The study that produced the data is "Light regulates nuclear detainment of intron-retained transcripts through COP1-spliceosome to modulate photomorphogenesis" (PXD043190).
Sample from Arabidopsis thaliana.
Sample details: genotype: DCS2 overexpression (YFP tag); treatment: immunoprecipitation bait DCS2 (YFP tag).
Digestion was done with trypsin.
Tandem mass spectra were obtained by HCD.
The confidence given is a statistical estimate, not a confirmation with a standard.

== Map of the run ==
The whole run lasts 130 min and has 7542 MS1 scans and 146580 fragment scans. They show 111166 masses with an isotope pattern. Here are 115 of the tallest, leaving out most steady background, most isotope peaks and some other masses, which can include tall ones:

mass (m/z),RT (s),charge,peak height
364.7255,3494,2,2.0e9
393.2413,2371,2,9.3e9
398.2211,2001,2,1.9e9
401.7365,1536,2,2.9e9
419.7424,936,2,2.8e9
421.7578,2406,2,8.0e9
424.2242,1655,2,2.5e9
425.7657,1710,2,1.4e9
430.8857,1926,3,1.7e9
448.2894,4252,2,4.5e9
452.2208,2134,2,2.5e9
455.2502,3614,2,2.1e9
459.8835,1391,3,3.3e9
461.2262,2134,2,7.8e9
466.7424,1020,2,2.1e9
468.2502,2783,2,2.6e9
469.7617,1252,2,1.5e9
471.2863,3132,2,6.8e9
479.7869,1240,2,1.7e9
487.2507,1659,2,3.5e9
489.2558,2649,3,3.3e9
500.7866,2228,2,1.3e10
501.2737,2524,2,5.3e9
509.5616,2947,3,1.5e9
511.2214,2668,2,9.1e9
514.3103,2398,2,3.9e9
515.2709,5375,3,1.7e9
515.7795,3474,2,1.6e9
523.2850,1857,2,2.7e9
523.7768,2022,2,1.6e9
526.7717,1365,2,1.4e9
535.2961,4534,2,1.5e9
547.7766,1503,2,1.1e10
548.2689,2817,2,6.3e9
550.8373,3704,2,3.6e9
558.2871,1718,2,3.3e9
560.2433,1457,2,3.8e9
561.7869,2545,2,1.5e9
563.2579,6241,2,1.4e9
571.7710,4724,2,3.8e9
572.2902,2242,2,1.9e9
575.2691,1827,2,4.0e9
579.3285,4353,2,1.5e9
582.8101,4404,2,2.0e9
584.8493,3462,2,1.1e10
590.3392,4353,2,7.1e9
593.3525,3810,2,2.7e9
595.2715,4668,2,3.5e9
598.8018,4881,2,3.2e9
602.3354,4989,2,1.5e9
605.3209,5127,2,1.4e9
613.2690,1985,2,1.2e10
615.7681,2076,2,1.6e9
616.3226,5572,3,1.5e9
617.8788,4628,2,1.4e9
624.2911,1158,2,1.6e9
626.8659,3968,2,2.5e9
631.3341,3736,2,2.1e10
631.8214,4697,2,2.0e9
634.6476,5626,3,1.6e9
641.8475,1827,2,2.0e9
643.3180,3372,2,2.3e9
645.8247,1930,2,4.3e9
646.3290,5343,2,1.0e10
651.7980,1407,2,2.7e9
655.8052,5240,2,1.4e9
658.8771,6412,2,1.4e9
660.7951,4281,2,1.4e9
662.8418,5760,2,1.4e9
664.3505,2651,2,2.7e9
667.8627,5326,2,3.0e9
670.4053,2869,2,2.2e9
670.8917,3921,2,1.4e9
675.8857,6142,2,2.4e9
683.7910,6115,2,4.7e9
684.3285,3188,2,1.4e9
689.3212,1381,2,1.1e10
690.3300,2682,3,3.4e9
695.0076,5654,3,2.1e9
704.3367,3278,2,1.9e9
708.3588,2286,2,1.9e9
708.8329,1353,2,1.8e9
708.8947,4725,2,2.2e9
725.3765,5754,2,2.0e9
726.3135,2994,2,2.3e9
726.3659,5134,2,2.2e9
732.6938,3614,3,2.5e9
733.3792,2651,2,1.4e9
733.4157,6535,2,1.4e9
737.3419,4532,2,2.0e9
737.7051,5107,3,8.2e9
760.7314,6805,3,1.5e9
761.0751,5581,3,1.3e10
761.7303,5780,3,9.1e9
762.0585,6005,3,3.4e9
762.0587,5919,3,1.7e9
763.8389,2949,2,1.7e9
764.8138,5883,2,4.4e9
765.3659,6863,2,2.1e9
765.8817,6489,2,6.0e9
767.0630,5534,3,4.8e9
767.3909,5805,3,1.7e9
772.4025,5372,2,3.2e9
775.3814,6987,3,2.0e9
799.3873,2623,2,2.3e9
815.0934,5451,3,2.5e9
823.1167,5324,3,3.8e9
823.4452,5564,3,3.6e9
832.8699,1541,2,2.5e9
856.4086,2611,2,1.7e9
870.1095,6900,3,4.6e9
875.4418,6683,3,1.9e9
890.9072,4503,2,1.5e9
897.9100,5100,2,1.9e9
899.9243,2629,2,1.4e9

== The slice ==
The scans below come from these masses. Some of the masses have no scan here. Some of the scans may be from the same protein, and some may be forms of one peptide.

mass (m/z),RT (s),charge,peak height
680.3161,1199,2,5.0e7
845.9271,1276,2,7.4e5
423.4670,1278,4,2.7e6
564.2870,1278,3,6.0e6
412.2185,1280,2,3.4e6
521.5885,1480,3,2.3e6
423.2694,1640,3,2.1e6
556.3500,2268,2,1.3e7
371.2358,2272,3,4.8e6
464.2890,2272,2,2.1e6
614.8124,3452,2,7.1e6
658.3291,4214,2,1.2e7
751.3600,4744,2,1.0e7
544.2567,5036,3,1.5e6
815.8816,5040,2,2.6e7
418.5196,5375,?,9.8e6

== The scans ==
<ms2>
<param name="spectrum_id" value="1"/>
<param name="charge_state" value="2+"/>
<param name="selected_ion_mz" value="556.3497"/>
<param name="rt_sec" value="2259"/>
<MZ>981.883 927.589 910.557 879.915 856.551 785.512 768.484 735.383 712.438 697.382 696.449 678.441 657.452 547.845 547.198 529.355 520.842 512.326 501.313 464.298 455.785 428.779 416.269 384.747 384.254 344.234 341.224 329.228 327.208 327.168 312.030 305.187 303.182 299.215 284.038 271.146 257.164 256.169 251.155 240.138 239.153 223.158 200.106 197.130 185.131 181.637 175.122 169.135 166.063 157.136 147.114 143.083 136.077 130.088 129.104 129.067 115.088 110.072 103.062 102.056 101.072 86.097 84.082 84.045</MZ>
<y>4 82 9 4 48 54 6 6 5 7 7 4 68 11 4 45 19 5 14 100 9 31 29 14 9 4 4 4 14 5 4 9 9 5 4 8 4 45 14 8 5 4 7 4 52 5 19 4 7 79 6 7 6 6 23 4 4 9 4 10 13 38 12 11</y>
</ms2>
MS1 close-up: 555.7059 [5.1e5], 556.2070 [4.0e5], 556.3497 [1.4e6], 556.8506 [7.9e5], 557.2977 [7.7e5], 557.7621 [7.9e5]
Fragment matches: 84.045: Q-17 immonium | 84.082: K-17 immonium | 86.097: L/I immonium | 101.072: Q immonium | 115.088: AA-28 internal | 143.083: AA internal | 157.136: a2 | 175.122: y1 | 185.131: b2 | 200.106: AQ internal | 256.169: b3 | 257.164: QK internal | 271.146: AAQ internal | 299.215: a4 | 303.182: y2 | 327.208: b4 | 329.228: y5^2 | 384.747: y6-17^2 | 416.269: y3 | 428.779: y7^2 | 455.785: y8-17^2 | 464.298: y8^2 | 512.326: y4-17 | 520.842: y9^2 | 529.355: y4 | 547.845: p-17^2 | 657.452: y5 | 678.441: b7-18 | 696.449: b7 | 768.484: y6-17 | 785.512: y6 | 856.551: y7 | 910.557: y8-17 | 927.589: y8
Possible identities: {"AIAAQKILQR": "secure, 99%"}

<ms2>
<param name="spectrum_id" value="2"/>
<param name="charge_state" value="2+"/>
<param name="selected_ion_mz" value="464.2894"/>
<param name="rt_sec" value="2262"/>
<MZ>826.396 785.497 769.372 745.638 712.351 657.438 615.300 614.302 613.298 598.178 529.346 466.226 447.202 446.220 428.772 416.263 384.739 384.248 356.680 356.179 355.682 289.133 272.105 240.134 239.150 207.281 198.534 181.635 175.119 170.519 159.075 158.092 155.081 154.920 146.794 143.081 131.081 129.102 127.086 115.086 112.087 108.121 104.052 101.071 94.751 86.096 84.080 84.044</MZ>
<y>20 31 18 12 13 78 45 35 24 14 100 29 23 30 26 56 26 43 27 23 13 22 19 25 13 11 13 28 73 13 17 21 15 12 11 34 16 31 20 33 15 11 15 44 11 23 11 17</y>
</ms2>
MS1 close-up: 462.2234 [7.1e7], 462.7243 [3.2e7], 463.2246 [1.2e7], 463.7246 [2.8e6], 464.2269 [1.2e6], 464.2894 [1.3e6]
Compared with scan 1, this peptide measures about 184.12 Da lighter. Recurring here: that scan's y1, y3, y4, y5, y6 and y7^2.
Fragment matches: 84.044: Q-17 immonium | 84.080: K-17 immonium | 86.096: L/I immonium | 101.071: Q immonium | 112.087: R-17 immonium | 115.086: a2 | 143.081: b2 | 158.092: y1-17 | 175.119: y1 | 384.739: y6-17^2 | 416.263: y3 | 428.772: y7^2 | 529.346: y4 | 657.438: y5 | 785.497: y6
Possible identities: {"AAQKILQR": "secure, 99%"}

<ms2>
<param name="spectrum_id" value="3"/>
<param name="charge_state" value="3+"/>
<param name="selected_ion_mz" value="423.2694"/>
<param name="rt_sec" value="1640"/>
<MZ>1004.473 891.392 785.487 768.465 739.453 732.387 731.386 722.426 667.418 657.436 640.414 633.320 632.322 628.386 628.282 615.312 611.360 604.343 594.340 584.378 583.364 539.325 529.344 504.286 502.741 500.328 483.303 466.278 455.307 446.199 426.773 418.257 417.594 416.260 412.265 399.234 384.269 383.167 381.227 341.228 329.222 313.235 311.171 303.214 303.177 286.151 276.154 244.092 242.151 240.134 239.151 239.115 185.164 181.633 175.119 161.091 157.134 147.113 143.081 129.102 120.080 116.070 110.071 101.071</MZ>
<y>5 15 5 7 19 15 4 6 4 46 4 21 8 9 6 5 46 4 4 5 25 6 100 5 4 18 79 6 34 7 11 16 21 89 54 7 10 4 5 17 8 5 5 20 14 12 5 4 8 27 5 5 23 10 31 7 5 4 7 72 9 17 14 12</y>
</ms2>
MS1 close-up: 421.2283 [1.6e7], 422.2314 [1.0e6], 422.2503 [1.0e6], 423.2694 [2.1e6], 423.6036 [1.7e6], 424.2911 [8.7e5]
Relative to scan 1, this peptide measures about 156.10 Da heavier. Recurring here: that scan's y1, y2, y3, y4, y5 and y5^2. Shifted by that mass: scan 1's b2 to 341.228 (b3 here), b3 to 412.265 (b4 here), b4 to 483.303 (b5 here).
Fragment matches: 101.071: Q immonium | 143.081: AA internal | 175.119: y1 | 242.151: b5^2 | 286.151: y2-17 | 303.177: y2 | 313.235: a3 | 329.222: y5^2 | 341.228: b3 | 384.269: a4 | 399.234: y3-17 | 412.265: b4 | 416.260: y3 | 417.594: p-17^3 | 418.257: b8-17^2 | 426.773: b8^2 | 455.307: a5 | 466.278: b5-17 | 483.303: b5 | 529.344: y4 | 583.364: a6 | 611.360: b6 | 640.414: y5-17 | 657.436: y5 | 722.426: b7-17 | 739.453: b7 | 768.465: y6-17
Possible identities: {"RAIAAQKILQR": "secure, 99%"}

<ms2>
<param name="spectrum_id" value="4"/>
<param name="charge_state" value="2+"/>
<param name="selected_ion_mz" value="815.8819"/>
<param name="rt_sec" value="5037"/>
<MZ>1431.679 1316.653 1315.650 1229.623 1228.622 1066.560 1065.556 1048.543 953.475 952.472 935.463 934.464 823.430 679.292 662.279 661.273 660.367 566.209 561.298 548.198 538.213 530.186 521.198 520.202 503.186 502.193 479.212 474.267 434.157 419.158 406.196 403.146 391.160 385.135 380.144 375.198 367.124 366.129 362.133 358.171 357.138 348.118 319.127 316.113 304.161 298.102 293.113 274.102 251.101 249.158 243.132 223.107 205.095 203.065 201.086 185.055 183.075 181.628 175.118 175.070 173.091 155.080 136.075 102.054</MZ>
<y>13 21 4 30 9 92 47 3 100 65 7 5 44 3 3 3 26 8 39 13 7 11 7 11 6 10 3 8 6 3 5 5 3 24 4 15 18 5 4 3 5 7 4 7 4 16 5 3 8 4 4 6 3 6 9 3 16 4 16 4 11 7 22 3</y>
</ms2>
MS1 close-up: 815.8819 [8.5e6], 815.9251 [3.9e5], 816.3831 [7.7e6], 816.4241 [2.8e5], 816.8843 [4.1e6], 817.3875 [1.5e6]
Fragment matches: 102.054: a1 | 136.075: Y immonium | 173.091: a2 | 175.070: DS-28 internal | 175.118: y1 | 183.075: b2-18 | 185.055: DS-18 internal | 201.086: b2 | 203.065: DS internal | 223.107: SY-28 internal | 243.132: IE internal | 251.101: SY internal | 274.102: ADS internal | 293.113: EY internal | 298.102: b3-18 | 304.161: y2 | 316.113: b3 | 348.118: DSY-18 internal | 358.171: y3-17 | 366.129: DSY internal | 375.198: y3 | 385.135: b4-18 | 403.146: b4 | 406.196: YIE internal | 474.267: y4 | 479.212: DSYI internal | 538.213: a5 | 548.198: b5-18 | 561.298: y5 | 566.209: b5 | 660.367: y6 | 679.292: b6 | 823.430: y7 | 934.464: y8-18 | 952.472: y8 | 1065.556: y9 | 1228.622: y10 | 1315.650: y11
Possible identities: {"EADSYIEYVSVAER": "secure, 99%"}

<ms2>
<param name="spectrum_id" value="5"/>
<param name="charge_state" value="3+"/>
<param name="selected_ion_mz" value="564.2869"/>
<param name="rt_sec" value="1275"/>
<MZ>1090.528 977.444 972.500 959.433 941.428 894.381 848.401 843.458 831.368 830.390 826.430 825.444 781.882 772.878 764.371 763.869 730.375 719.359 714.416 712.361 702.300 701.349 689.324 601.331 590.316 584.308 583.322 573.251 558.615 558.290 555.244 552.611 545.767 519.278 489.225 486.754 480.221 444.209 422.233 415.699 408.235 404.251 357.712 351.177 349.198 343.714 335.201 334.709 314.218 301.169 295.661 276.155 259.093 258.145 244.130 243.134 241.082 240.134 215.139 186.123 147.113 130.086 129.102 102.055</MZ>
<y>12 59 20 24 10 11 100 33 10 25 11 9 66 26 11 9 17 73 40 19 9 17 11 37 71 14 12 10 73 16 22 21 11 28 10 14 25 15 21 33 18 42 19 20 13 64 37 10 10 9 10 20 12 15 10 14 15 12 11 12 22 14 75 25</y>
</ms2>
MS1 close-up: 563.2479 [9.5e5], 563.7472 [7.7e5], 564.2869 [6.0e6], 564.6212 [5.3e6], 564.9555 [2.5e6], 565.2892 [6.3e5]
Fragment matches: 102.055: E immonium | 129.102: y1-18 | 130.086: y1-17 | 147.113: y1 | 186.123: b2 | 215.139: EL-28 internal | 241.082: EE-18 internal | 243.134: EL internal | 244.130: DK internal | 258.145: y2-18 | 259.093: EE internal | 276.155: y2 | 295.661: y5^2 | 301.169: b6^2 | 314.218: b3 | 349.198: b7-17^2 | 351.177: y6-18^2 | 357.712: b7^2 | 404.251: y3 | 415.699: y7-18^2 | 422.233: b8^2 | 444.209: EADK internal | 480.221: y8-18^2 | 486.754: b9^2 | 489.225: y8^2 | 519.278: y4 | 545.767: y9^2 | 558.290: p-18^3 | 558.615: p-17^3 | 583.322: b6-18 | 584.308: b6-17 | 590.316: y5 | 601.331: b6 | 689.324: y12^2 | 701.349: y6-18 | 714.416: b7 | 719.359: y6 | 763.869: b14-18^2 | 764.371: b14-17^2 | 772.878: b14^2 | 781.882: y14^2 | 825.444: b8-18 | 826.430: b8-17 | 830.390: y7-18 | 831.368: y7-17 | 843.458: b8 | 848.401: y7 | 959.433: y8-18 | 972.500: b9 | 977.444: y8 | 1090.528: y9
Possible identities: {"KGKASELEEEADKEK": "secure, 99%"}

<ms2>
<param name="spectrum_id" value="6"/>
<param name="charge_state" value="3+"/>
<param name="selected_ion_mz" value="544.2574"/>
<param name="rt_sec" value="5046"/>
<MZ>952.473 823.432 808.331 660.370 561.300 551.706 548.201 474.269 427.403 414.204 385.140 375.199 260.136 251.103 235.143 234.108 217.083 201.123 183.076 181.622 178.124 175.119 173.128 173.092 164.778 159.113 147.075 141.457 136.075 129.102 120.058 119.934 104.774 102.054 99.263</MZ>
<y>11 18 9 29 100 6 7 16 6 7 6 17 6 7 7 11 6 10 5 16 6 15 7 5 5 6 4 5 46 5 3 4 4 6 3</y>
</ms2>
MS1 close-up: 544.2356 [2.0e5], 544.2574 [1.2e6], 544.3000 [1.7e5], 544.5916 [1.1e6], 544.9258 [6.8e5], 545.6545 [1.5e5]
Same neutral mass as scan 4, at another charge and at about the same time. The peaks in common include scan 4's y1, y3, y4, y5, y6, y7 and y8.
Fragment matches: 102.054: a1 | 136.075: Y immonium | 173.092: a2 | 175.119: y1 | 183.076: b2-18 | 251.103: SY internal | 375.199: y3 | 385.140: b4-18 | 474.269: y4 | 548.201: b5-18 | 561.300: y5 | 660.370: y6 | 808.331: b7 | 823.432: y7 | 952.473: y8
Possible identities: {"EADSYIEYVSVAER": "secure, 99%"}

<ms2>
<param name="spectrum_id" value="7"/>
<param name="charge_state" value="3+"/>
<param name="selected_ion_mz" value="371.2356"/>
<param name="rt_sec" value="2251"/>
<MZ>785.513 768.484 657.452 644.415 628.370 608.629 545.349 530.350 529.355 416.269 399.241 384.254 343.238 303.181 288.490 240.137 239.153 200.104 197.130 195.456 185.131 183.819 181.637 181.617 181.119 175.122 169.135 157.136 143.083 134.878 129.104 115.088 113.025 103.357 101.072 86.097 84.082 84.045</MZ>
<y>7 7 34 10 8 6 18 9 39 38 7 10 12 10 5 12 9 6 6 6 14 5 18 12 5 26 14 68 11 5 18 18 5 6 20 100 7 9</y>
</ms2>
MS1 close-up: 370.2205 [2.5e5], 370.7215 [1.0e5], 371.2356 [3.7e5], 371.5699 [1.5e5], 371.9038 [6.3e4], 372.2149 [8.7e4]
The same neutral mass as scan 1, in a different charge state and at about the same time. Recurring here: scan 1's b2, y1, y2, y3, y4, y5 and y6.
Fragment matches: 84.045: Q-17 immonium | 84.082: K-17 immonium | 86.097: L/I immonium | 101.072: Q immonium | 115.088: AA-28 internal | 143.083: AA internal | 157.136: a2 | 175.122: y1 | 185.131: b2 | 303.181: y2 | 399.241: y3-17 | 416.269: y3 | 529.355: y4 | 657.452: y5 | 768.484: y6-17 | 785.513: y6
Possible identities: {"AIAAQKILQR": "secure, 99%"}

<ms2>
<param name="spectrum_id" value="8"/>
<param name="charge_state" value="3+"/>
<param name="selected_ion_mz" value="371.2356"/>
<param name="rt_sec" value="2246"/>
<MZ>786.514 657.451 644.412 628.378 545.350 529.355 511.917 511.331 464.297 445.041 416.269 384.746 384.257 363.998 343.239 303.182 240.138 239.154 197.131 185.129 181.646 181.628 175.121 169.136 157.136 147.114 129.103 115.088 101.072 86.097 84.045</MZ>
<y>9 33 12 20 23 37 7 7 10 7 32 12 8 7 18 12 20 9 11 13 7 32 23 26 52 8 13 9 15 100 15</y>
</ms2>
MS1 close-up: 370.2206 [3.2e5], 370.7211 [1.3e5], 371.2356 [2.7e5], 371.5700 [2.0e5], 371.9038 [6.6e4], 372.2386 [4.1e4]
The same precursor as scan 7 and at about the same time. The peaks in common include scan 7's b2, y1, y2, y3, y4 and y5.
Fragment matches: 84.045: Q-17 immonium | 86.097: L/I immonium | 101.072: Q immonium | 157.136: a2 | 175.121: y1 | 185.129: b2 | 303.182: y2 | 384.746: y6-17^2 | 416.269: y3 | 464.297: y8^2 | 529.355: y4 | 657.451: y5
Possible identities: {"AIAAQKILQR": "secure, 99%"}

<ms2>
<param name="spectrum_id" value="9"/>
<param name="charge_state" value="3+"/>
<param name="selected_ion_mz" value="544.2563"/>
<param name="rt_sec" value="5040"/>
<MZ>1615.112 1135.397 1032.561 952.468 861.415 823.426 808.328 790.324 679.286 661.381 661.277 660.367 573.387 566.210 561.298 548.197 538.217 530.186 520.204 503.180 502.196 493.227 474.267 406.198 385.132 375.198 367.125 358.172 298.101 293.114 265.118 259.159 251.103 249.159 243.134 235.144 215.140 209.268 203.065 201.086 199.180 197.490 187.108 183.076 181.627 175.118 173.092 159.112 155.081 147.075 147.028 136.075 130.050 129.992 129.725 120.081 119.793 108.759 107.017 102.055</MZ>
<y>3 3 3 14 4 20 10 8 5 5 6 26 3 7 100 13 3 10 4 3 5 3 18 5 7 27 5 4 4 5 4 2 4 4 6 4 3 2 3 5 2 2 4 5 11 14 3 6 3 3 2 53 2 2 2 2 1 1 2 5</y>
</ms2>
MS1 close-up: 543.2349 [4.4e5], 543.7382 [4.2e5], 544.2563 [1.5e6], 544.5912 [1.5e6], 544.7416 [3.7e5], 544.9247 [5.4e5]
Same neutral mass as scan 4, in a different charge state and at about the same time. The peaks in common include that scan's b6, y1, y3, y4, y5, y6, y7 and y8.
Fragment matches: 102.055: a1 | 136.075: Y immonium | 159.112: VS-28 internal | 173.092: a2 | 175.118: y1 | 183.076: b2-18 | 187.108: VS internal | 201.086: b2 | 203.065: DS internal | 215.140: IE-28 internal | 243.134: IE internal | 251.103: SY internal | 265.118: EY-28 internal | 293.114: EY internal | 298.101: b3-18 | 358.172: y3-17 | 375.198: y3 | 385.132: b4-18 | 406.198: YIE internal | 474.267: y4 | 493.227: SYIE internal | 548.197: b5-18 | 561.298: y5 | 566.210: b5 | 660.367: y6 | 661.277: b6-18 | 679.286: b6 | 790.324: b7-18 | 808.328: b7 | 823.426: y7 | 952.468: y8
Possible identities: {"EADSYIEYVSVAER": "secure, 99%"}

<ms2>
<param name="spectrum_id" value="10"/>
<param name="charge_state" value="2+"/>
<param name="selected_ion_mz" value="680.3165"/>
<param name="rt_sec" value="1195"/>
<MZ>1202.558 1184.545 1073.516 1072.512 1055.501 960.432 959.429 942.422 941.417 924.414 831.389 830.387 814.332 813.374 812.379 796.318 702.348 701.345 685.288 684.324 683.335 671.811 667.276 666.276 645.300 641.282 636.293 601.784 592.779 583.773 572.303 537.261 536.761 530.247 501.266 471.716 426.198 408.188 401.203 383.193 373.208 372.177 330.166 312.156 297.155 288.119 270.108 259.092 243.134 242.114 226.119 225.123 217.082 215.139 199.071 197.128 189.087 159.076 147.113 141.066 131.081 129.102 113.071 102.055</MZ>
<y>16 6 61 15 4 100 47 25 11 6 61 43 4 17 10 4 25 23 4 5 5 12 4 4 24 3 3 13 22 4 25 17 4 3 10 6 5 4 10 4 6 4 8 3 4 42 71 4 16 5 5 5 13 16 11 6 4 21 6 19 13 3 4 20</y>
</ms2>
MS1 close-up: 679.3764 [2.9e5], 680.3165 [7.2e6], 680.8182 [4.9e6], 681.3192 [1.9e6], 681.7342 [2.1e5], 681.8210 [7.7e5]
Fragment matches: 102.055: E immonium | 129.102: y1-18 | 131.081: a2 | 141.066: b2-18 | 147.113: y1 | 159.076: b2 | 189.087: SE-28 internal | 199.071: SE-18 internal | 215.139: EL-28 internal | 217.082: SE internal | 225.123: EL-18 internal | 226.119: D(-18.01)K internal | 243.134: EL internal | 259.092: EE internal | 270.108: b3-18 | 288.119: b3 | 297.155: AD(-18.01)K internal | 312.156: SEL-18 internal | 330.166: SEL internal | 372.177: ELE internal | 373.208: a4 | 383.193: b4-18 | 401.203: b4 | 426.198: EAD(-18.01)K internal | 501.266: y4 | 530.247: b5 | 536.761: y9^2 | 572.303: y5 | 641.282: b6-18 | 683.335: y6-18 | 684.324: y6-17 | 701.345: y6 | 812.379: y7-18 | 830.387: y7 | 941.417: y8-18 | 959.429: y8 | 1072.512: y9
Possible identities: {"ASELEEEAD(-18.01)KEK": "uncertain, 60%", "ASELEEEADKE(-18.01)K": "outside chance, 25%"}

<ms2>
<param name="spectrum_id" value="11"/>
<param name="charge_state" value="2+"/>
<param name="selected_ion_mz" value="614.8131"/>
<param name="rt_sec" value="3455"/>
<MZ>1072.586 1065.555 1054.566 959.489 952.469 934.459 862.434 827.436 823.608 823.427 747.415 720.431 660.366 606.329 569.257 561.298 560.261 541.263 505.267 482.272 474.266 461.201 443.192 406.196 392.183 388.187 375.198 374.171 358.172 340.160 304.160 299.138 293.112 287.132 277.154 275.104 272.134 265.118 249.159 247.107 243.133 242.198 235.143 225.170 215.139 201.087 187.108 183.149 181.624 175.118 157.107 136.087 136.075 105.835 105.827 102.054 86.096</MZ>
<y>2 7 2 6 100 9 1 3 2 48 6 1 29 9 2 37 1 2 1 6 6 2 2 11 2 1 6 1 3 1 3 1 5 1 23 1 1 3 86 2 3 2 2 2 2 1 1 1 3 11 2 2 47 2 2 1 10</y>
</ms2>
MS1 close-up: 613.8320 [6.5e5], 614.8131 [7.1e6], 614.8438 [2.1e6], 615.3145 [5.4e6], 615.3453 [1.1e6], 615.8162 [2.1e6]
Against scan 9, this peptide measures about 402.14 Da lighter. Recurring here: that scan's y1, y3, y4, y5, y6, y7 and y8. Shifted by that mass: scan 9's b6 to 277.154 (b2 here), b7 to 406.196 (b3 here).
Fragment matches: 86.096: L/I immonium | 102.054: E immonium | 136.075: Y immonium | 157.107: y1-18 | 175.118: y1 | 187.108: VS internal | 201.087: AE internal | 215.139: IE-28 internal | 243.133: IE internal | 249.159: a2 | 265.118: EY-28 internal | 275.104: EY-18 internal | 277.154: b2 | 287.132: y2-17 | 293.112: EY internal | 304.160: y2 | 358.172: y3-17 | 374.171: EYV-18 internal | 375.198: y3 | 388.187: b3-18 | 392.183: EYV internal | 406.196: b3 | 474.266: y4 | 505.267: IEYV internal | 541.263: a4 | 561.298: y5 | 569.257: b4 | 660.366: y6 | 823.427: y7 | 934.459: y8-18 | 952.469: y8 | 1065.555: y9
Possible identities: {"YIEYVSVAER": "secure, 99%"}

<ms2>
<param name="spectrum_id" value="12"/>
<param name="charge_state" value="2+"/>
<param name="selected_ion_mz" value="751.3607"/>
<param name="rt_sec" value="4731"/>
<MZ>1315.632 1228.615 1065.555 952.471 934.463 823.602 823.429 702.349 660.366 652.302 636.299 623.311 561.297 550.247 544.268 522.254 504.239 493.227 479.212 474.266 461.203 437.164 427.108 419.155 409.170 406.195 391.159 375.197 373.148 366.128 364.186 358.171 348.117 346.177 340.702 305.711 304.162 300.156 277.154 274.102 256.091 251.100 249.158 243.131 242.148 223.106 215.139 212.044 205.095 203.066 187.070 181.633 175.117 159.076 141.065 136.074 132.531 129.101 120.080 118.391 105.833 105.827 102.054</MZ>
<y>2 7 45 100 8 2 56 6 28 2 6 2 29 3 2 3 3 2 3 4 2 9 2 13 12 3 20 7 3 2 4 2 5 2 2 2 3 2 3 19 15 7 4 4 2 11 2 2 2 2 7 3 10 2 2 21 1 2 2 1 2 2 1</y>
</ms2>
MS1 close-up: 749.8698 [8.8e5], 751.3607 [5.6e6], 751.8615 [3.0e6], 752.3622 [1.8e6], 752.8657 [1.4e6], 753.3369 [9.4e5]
Compared with scan 9, this peptide measures about 129.04 Da lighter. The peaks in common include that scan's y1, y3, y4, y5, y6, y7 and y8. Moved by the same mass: scan 9's b5 to 437.164 (b4 here), b6 to 550.247 (b5 here).
Fragment matches: 102.054: E immonium | 136.074: Y immonium | 159.076: a2 | 175.117: y1 | 187.070: b2 | 203.066: DS internal | 215.139: IE-28 internal | 223.106: SY-28 internal | 243.131: IE internal | 249.158: YI-28 internal | 251.100: SY internal | 256.091: b3-18 | 274.102: b3 | 277.154: YI internal | 300.156: VAE internal | 304.162: y2 | 346.177: SYI-18 internal | 348.117: DSY-18 internal | 358.171: y3-17 | 364.186: SYI internal | 366.128: DSY internal | 375.197: y3 | 406.195: YIE internal | 409.170: a4 | 419.155: b4-18 | 437.164: b4 | 474.266: y4 | 479.212: DSYI internal | 493.227: SYIE internal | 522.254: a5 | 544.268: y5-17 | 550.247: b5 | 561.297: y5 | 660.366: y6 | 823.429: y7 | 934.463: y8-18 | 952.471: y8 | 1065.555: y9 | 1228.615: y10 | 1315.632: y11
Possible identities: {"ADSYIEYVSVAER": "secure, 99%"}

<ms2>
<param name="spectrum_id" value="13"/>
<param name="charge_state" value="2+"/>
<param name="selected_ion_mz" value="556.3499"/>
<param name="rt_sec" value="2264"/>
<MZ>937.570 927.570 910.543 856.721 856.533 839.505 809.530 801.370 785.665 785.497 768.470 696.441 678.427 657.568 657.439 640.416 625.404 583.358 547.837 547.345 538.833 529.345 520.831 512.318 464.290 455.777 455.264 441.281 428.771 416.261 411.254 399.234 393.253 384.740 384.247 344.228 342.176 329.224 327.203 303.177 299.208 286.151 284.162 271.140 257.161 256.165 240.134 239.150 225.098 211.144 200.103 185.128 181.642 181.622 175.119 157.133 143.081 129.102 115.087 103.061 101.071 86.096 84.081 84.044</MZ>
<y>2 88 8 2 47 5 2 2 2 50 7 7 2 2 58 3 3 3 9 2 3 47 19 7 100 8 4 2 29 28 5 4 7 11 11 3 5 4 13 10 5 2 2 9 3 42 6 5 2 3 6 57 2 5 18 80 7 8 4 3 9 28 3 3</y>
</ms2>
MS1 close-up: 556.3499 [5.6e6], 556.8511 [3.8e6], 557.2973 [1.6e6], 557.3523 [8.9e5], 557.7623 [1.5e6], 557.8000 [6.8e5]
The same neutral mass as scan 7, at another charge and at about the same time. Shared peaks include scan 7's b2, y1, y2, y3, y4, y5 and y6.
Fragment matches: 84.044: Q-17 immonium | 84.081: K-17 immonium | 86.096: L/I immonium | 101.071: Q immonium | 115.087: AA-28 internal | 143.081: AA internal | 157.133: a2 | 175.119: y1 | 185.128: b2 | 200.103: AQ internal | 256.165: b3 | 257.161: QK internal | 271.140: AAQ internal | 286.151: y2-17 | 299.208: a4 | 303.177: y2 | 327.203: b4 | 329.224: y5^2 | 384.740: y6-17^2 | 393.253: y6^2 | 399.234: y3-17 | 416.261: y3 | 428.771: y7^2 | 441.281: AQKI internal | 455.264: b5 | 455.777: y8-17^2 | 464.290: y8^2 | 512.318: y4-17 | 520.831: y9^2 | 529.345: y4 | 547.345: p-18^2 | 547.837: p-17^2 | 583.358: b6 | 640.416: y5-17 | 657.439: y5 | 678.427: b7-18 | 696.441: b7 | 768.470: y6-17 | 785.497: y6 | 809.530: b8 | 839.505: y7-17 | 856.533: y7 | 910.543: y8-17 | 927.570: y8
Possible identities: {"AIAAQKILQR": "secure, 99%"}

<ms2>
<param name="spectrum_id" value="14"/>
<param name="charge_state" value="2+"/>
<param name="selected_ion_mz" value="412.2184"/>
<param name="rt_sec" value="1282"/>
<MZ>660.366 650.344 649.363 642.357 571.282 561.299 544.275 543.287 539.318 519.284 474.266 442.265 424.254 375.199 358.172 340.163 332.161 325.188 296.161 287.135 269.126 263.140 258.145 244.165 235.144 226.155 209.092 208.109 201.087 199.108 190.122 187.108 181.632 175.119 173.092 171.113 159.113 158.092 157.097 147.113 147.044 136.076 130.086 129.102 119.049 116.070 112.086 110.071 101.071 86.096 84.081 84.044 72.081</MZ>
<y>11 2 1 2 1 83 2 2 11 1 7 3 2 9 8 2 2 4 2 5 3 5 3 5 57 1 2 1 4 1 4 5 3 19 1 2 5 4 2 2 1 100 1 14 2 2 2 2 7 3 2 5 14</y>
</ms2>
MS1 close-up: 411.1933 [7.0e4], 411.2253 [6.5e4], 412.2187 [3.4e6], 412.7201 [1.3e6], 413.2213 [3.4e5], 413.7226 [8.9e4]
Relative to scan 11, this peptide measures about 405.19 Da lighter. Shared peaks include that scan's y1, y3, y4, y5 and y6.
Fragment matches: 72.081: V immonium | 84.044: E-18 immonium | 112.086: R-17 immonium | 136.076: Y immonium | 158.092: y1-17 | 159.113: VS-28 internal | 171.113: VA internal | 173.092: AE-28 internal | 175.119: y1 | 187.108: VS internal | 201.087: AE internal | 235.144: a2 | 258.145: SVA internal | 263.140: b2 | 287.135: y2-17 | 332.161: b3-18 | 358.172: y3-17 | 375.199: y3 | 474.266: y4 | 543.287: y5-18 | 544.275: y5-17 | 561.299: y5 | 642.357: y6-18 | 660.366: y6
Possible identities: {"YVSVAER": "secure, 99%"}

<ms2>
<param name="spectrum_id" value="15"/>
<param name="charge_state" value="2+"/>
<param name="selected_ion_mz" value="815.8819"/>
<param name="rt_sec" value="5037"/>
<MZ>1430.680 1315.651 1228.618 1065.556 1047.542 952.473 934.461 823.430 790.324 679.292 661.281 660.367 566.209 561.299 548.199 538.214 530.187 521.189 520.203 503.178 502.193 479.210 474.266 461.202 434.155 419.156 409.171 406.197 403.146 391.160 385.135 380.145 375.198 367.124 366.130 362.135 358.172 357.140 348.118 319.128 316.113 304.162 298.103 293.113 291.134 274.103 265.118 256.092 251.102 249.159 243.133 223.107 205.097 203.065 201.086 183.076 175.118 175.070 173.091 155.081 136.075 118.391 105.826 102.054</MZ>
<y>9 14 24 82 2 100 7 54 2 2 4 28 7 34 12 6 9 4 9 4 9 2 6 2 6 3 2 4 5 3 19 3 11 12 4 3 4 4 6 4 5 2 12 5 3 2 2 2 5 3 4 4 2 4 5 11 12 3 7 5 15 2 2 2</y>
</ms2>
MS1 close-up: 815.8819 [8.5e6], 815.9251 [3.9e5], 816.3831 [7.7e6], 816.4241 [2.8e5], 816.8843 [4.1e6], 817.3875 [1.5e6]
Same precursor as scan 4 and at about the same time. Shared peaks include scan 4's y4, y5, y6, y7, y8, y9, y10 and y11.
Fragment matches: 102.054: a1 | 136.075: Y immonium | 173.091: a2 | 175.070: DS-28 internal | 175.118: y1 | 183.076: b2-18 | 201.086: b2 | 203.065: DS internal | 223.107: SY-28 internal | 243.133: IE internal | 251.102: SY internal | 256.092: ADS-18 internal | 265.118: EY-28 internal | 274.103: ADS internal | 293.113: EY internal | 298.103: b3-18 | 304.162: y2 | 316.113: b3 | 348.118: DSY-18 internal | 358.172: y3-17 | 366.130: DSY internal | 375.198: y3 | 385.135: b4-18 | 403.146: b4 | 406.197: YIE internal | 474.266: y4 | 479.210: DSYI internal | 538.214: a5 | 548.199: b5-18 | 561.299: y5 | 566.209: b5 | 660.367: y6 | 661.281: b6-18 | 679.292: b6 | 790.324: b7-18 | 823.430: y7 | 934.461: y8-18 | 952.473: y8 | 1047.542: y9-18 | 1065.556: y9 | 1228.618: y10 | 1315.651: y11 | 1430.680: y12
Possible identities: {"EADSYIEYVSVAER": "secure, 99%"}

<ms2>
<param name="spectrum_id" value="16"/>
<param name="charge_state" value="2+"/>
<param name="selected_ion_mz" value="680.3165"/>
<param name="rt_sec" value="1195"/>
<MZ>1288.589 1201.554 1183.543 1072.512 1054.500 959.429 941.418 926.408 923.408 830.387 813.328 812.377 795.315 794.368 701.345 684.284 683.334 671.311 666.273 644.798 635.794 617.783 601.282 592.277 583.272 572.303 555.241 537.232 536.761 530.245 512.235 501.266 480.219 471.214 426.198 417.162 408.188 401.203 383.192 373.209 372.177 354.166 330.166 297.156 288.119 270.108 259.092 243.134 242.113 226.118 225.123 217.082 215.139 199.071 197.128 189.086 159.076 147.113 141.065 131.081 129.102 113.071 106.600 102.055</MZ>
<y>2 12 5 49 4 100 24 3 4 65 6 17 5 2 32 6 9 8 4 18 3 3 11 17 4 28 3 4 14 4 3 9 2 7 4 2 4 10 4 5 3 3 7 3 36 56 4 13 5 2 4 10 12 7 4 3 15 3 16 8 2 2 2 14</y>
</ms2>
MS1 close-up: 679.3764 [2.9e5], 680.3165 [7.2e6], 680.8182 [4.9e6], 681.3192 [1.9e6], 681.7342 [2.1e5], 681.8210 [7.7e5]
Fragment matches: 102.055: E immonium | 129.102: y1-18 | 131.081: a2 | 141.065: b2-18 | 147.113: y1 | 159.076: b2 | 189.086: SE-28 internal | 199.071: SE-18 internal | 215.139: EL-28 internal | 217.082: SE internal | 225.123: EL-18 internal | 226.118: D(-18.01)K internal | 243.134: EL internal | 259.092: EE internal | 270.108: b3-18 | 288.119: b3 | 297.156: AD(-18.01)K internal | 330.166: SEL internal | 354.166: ELE-18 internal | 372.177: ELE internal | 373.209: a4 | 383.192: b4-18 | 401.203: b4 | 426.198: EAD(-18.01)K internal | 471.214: y8-18^2 | 480.219: y8^2 | 501.266: y4 | 512.235: b5-18 | 530.245: b5 | 536.761: y9^2 | 572.303: y5 | 592.277: y10-18^2 | 601.282: y10^2 | 635.794: y11-18^2 | 644.798: y11^2 | 671.311: p-18^2 | 683.334: y6-18 | 701.345: y6 | 812.377: y7-18 | 830.387: y7 | 941.418: y8-18 | 959.429: y8 | 1054.500: y9-18 | 1072.512: y9 | 1183.543: y10-18 | 1201.554: y10 | 1288.589: y11
Possible identities: {"ASELEEEAD(-18.01)KEK": "uncertain, 60%", "ASELEEEADKE(-18.01)K": "outside chance, 25%"}

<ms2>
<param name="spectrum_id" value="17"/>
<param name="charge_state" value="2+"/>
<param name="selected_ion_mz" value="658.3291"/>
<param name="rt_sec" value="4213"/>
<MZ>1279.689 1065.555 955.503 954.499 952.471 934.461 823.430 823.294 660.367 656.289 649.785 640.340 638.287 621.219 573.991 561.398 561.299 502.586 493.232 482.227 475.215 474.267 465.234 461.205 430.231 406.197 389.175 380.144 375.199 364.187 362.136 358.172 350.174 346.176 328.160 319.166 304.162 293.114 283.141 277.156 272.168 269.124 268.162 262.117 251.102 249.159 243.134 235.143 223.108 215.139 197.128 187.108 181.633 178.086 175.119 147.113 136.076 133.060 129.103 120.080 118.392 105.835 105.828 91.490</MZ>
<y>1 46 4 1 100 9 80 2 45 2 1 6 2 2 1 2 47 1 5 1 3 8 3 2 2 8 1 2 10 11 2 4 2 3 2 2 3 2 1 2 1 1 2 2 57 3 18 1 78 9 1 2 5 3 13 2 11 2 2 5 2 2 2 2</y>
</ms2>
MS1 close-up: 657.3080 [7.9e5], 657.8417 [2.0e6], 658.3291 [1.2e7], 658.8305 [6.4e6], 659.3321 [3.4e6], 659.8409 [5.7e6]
Compared with scan 11, this peptide measures about 87.03 Da heavier. The peaks in common include that scan's y2, y3, y4, y5, y6, y7, y8 and y9. Shifted by that mass: scan 11's b2 to 364.187 (b3 here), b3 to 493.232 (b4 here), b4 to 656.289 (b5 here).
Fragment matches: 136.076: Y immonium | 175.119: y1 | 187.108: VS internal | 215.139: IE-28 internal | 223.108: a2 | 243.134: IE internal | 249.159: YI-28 internal | 251.102: b2 | 277.156: YI internal | 293.114: EY internal | 304.162: y2 | 346.176: b3-18 | 350.174: YVS internal | 358.172: y3-17 | 364.187: b3 | 375.199: y3 | 406.197: YIE internal | 465.234: a4 | 474.267: y4 | 475.215: b4-18 | 493.232: b4 | 561.299: y5 | 638.287: b5-18 | 656.289: b5 | 660.367: y6 | 823.430: y7 | 934.461: y8-18 | 952.471: y8 | 1065.555: y9
Possible identities: {"SYIEYVSVAER": "secure, 99%"}

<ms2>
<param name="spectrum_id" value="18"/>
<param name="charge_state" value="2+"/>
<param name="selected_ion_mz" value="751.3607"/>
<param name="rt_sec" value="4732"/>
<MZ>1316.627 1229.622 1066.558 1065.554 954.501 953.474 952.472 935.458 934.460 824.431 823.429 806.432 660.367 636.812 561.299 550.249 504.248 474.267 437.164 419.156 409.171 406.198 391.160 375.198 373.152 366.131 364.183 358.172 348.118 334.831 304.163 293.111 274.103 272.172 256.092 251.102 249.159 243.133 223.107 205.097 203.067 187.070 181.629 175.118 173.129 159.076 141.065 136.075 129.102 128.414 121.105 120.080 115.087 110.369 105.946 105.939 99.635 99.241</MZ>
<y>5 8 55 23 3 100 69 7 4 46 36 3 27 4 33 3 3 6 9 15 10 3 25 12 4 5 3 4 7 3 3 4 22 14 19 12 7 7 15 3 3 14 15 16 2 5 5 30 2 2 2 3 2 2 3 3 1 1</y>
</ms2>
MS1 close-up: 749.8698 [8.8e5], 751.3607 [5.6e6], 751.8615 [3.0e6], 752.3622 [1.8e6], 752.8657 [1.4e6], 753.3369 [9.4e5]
The same precursor as scan 12 and at about the same time. The peaks in common include scan 12's y2, y3, y4, y5, y6, y7, y8 and y9.
Fragment matches: 136.075: Y immonium | 159.076: a2 | 175.118: y1 | 187.070: b2 | 203.067: DS internal | 223.107: SY-28 internal | 243.133: IE internal | 251.102: SY internal | 256.092: b3-18 | 274.103: b3 | 293.111: EY internal | 304.163: y2 | 348.118: DSY-18 internal | 358.172: y3-17 | 364.183: SYI internal | 366.131: DSY internal | 375.198: y3 | 406.198: YIE internal | 409.171: a4 | 419.156: b4-18 | 437.164: b4 | 474.267: y4 | 550.249: b5 | 561.299: y5 | 660.367: y6 | 823.429: y7 | 934.460: y8-18 | 952.472: y8 | 1065.554: y9
Possible identities: {"ADSYIEYVSVAER": "secure, 99%"}

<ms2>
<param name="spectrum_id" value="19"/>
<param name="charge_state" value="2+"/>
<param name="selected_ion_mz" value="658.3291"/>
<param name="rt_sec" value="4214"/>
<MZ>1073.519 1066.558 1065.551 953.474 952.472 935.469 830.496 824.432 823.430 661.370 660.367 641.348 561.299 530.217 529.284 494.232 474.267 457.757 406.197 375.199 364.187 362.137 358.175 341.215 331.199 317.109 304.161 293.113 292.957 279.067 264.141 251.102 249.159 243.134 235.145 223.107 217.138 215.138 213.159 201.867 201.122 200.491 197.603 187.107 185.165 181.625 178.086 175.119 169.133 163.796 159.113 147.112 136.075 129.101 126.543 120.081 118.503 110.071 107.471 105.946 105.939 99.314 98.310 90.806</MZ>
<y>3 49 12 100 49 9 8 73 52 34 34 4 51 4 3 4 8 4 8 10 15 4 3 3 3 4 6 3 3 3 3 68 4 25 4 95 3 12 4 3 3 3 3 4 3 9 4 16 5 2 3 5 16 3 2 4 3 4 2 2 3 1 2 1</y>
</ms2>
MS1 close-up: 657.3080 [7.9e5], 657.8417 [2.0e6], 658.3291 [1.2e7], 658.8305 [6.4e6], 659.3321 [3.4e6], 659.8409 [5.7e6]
Same precursor as scan 17 and at about the same time. The peaks in common include scan 17's y2, y3, y4, y5, y6, y7, y8 and y9.
Fragment matches: 136.075: Y immonium | 159.113: VS-28 internal | 175.119: y1 | 187.107: VS internal | 215.138: IE-28 internal | 223.107: a2 | 243.134: IE internal | 251.102: b2 | 293.113: EY internal | 304.161: y2 | 358.175: y3-17 | 364.187: b3 | 375.199: y3 | 406.197: YIE internal | 474.267: y4 | 561.299: y5 | 660.367: y6 | 823.430: y7 | 952.472: y8 | 1065.551: y9
Possible identities: {"SYIEYVSVAER": "secure, 99%"}

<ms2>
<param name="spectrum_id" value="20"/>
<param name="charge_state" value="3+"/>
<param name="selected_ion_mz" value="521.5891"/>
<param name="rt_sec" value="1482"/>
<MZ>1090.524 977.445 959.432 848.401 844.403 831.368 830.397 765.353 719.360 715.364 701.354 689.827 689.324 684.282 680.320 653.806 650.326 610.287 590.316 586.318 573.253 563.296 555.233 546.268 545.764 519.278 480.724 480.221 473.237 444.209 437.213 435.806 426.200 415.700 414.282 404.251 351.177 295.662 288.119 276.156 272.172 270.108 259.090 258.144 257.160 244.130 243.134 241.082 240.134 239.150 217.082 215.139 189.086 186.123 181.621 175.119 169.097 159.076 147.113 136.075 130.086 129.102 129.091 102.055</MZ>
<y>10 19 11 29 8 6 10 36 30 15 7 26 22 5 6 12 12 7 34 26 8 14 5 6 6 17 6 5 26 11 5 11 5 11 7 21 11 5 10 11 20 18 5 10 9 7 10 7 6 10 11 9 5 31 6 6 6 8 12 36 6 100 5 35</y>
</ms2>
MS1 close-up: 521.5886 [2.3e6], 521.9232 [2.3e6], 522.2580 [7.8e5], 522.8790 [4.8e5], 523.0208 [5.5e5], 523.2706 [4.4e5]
Compared with scan 5, this peptide measures about 128.09 Da lighter. Recurring here: scan 5's y5, y5^2, y6, y7, y8, y9, y9^2 and y12^2. Moved by the same mass: scan 5's b3 to 186.123 (b2 here), b6 to 473.237 (b5 here), b7 to 586.318 (b6 here), b8 to 715.364 (b7 here), b9 to 844.403 (b8 here).
Fragment matches: 102.055: E immonium | 129.102: y1-18 | 130.086: y1-17 | 147.113: y1 | 159.076: AS internal | 169.097: b2-17 | 186.123: b2 | 189.086: SE-28 internal | 215.139: EL-28 internal | 217.082: SE internal | 239.150: b3-18 | 240.134: b3-17 | 241.082: EE-18 internal | 243.134: EL internal | 244.130: DK internal | 257.160: b3 | 258.144: y2-18 | 259.090: EE internal | 270.108: ASE-18 internal | 276.156: y2 | 288.119: ASE internal | 295.662: y5^2 | 351.177: y6-18^2 | 404.251: y3 | 415.700: y7-18^2 | 444.209: EADK internal | 473.237: b5 | 480.221: y8-18^2 | 519.278: y4 | 545.764: y9^2 | 546.268: y9^2+i | 586.318: b6 | 590.316: y5 | 610.287: y10^2 | 653.806: y11^2 | 680.320: y12-18^2 | 689.324: y12^2 | 689.827: y12^2+i | 701.354: y6-18 | 715.364: b7 | 719.360: y6 | 830.397: y7-18 | 831.368: y7-17 | 844.403: b8 | 848.401: y7 | 959.432: y8-18 | 977.445: y8 | 1090.524: y9
Possible identities: {"GKASELEEEADKEK": "secure, 99%"}

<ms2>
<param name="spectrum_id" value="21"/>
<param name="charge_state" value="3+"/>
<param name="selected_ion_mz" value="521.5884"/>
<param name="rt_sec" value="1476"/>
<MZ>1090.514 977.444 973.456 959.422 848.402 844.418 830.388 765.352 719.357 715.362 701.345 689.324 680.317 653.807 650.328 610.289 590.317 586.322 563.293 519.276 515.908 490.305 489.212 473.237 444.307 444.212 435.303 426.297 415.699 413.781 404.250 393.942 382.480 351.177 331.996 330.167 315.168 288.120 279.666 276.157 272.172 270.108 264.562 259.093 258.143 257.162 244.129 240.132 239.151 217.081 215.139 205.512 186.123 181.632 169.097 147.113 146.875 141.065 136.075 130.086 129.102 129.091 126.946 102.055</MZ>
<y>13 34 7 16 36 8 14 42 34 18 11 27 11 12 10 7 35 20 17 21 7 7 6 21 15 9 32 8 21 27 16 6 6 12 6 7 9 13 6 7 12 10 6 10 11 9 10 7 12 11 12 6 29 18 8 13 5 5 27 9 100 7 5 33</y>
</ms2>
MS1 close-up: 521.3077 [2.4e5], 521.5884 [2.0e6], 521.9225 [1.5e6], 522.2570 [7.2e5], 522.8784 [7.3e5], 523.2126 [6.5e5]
Same precursor as scan 20 and at about the same time. The peaks in common include scan 20's y5, y6, y7, y8, y9, y10^2, y11^2 and y12^2.
Fragment matches: 102.055: E immonium | 129.102: y1-18 | 130.086: y1-17 | 147.113: y1 | 169.097: b2-17 | 186.123: b2 | 217.081: SE internal | 239.151: b3-18 | 240.132: b3-17 | 244.129: DK internal | 257.162: b3 | 258.143: y2-18 | 259.093: EE internal | 270.108: ASE-18 internal | 276.157: y2 | 288.120: ASE internal | 315.168: ADK internal | 330.167: SEL internal | 351.177: y6-18^2 | 404.250: y3 | 415.699: y7-18^2 | 444.212: EADK internal | 473.237: b5 | 515.908: p-17^3 | 519.276: y4 | 586.322: b6 | 590.317: y5 | 610.289: y10^2 | 653.807: y11^2 | 680.317: y12-18^2 | 689.324: y12^2 | 701.345: y6-18 | 715.362: b7 | 719.357: y6 | 830.388: y7-18 | 844.418: b8 | 848.402: y7 | 959.422: y8-18 | 973.456: b9 | 977.444: y8 | 1090.514: y9
Possible identities: {"GKASELEEEADKEK": "secure, 99%"}

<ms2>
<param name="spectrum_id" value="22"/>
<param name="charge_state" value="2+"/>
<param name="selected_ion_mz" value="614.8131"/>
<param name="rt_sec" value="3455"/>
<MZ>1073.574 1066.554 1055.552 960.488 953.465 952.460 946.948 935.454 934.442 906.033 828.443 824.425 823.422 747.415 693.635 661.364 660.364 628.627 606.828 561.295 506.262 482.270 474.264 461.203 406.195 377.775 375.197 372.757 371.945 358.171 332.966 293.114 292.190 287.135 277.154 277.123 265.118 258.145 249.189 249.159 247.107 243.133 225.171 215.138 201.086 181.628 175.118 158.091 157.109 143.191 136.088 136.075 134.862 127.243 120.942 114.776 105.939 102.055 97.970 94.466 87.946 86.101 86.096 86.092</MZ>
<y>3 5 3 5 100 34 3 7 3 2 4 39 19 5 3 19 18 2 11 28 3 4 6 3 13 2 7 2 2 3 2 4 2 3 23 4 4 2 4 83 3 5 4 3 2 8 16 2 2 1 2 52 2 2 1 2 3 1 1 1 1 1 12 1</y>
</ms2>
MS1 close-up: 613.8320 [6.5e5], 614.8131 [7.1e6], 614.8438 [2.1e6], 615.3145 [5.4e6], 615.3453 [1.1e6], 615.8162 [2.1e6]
The same precursor as scan 11 and at about the same time. Shared peaks include that scan's b3, y1, y3, y4, y5, y6, y7 and y8.
Fragment matches: 86.096: L/I immonium | 102.055: E immonium | 136.075: Y immonium | 157.109: y1-18 | 158.091: y1-17 | 175.118: y1 | 201.086: AE internal | 215.138: IE-28 internal | 243.133: IE internal | 249.159: a2 | 258.145: SVA internal | 265.118: EY-28 internal | 277.154: b2 | 287.135: y2-17 | 293.114: EY internal | 358.171: y3-17 | 375.197: y3 | 406.195: b3 | 474.264: y4 | 561.295: y5 | 660.364: y6 | 823.422: y7 | 935.454: y8-17 | 952.460: y8
Possible identities: {"YIEYVSVAER": "secure, 99%"}

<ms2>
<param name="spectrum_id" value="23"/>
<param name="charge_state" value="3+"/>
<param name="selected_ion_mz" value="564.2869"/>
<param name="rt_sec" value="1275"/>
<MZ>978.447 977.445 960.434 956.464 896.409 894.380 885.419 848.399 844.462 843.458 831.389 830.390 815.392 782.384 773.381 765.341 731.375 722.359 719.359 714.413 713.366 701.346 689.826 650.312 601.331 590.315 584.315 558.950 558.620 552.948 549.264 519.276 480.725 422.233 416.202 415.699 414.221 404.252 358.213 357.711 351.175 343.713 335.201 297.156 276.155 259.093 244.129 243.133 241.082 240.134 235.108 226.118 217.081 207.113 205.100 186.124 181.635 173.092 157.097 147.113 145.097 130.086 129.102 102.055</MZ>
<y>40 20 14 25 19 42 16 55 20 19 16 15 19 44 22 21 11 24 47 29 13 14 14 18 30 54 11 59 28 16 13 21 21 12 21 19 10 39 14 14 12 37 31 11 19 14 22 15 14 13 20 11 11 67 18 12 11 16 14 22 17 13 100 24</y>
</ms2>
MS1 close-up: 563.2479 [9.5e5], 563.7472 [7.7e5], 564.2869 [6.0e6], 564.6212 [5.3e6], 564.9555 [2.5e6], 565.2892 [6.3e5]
The same precursor as scan 5 and at about the same time. The peaks in common include that scan's y1, y2, y3, y4, y5, y6, y7 and y8.
Fragment matches: 102.055: E immonium | 129.102: y1-18 | 130.086: y1-17 | 147.113: y1 | 186.124: b2 | 276.155: y2 | 351.175: y6-18^2 | 357.711: b7^2 | 404.252: y3 | 415.699: y7-18^2 | 422.233: b8^2 | 519.276: y4 | 590.315: y5 | 601.331: b6 | 701.346: y6-18 | 714.413: b7 | 719.359: y6 | 830.390: y7-18 | 843.458: b8 | 844.462: b8+i | 848.399: y7 | 977.445: y8
Possible identities: {"KGKASELEEEADKEK": "secure, 99%"}

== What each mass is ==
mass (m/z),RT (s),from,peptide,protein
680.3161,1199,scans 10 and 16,ASELEEEAD(-18.01)KEK (site uncertain),RH35
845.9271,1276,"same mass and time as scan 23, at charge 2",KGKASELEEEADKEK,RH35
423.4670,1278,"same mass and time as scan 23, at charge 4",KGKASELEEEADKEK,RH35
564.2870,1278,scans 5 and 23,KGKASELEEEADKEK,RH35
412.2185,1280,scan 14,YVSVAER,RH35
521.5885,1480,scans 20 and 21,GKASELEEEADKEK,RH35
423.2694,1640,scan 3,RAIAAQKILQR,RH35
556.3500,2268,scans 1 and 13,AIAAQKILQR,RH35
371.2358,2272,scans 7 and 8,AIAAQKILQR,RH35
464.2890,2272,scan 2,AAQKILQR,RH35
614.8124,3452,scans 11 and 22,YIEYVSVAER,RH35
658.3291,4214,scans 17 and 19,SYIEYVSVAER,RH35
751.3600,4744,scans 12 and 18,ADSYIEYVSVAER,RH35
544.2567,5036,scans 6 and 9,EADSYIEYVSVAER,RH35
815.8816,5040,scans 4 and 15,EADSYIEYVSVAER,RH35
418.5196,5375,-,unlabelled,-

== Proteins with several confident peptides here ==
- Scans 1, 2, 3, 4, 5, 6, 7, 8, 9, 10, 11, 12, 13, 14, 15, 16, 17, 18, 19, 20, 21, 22 and 23: 11 peptides of DEAD-box ATP-dependent RNA helicase 35 (RH35, Q9LU46). These scans cover residues 7-46 of its 591 residues.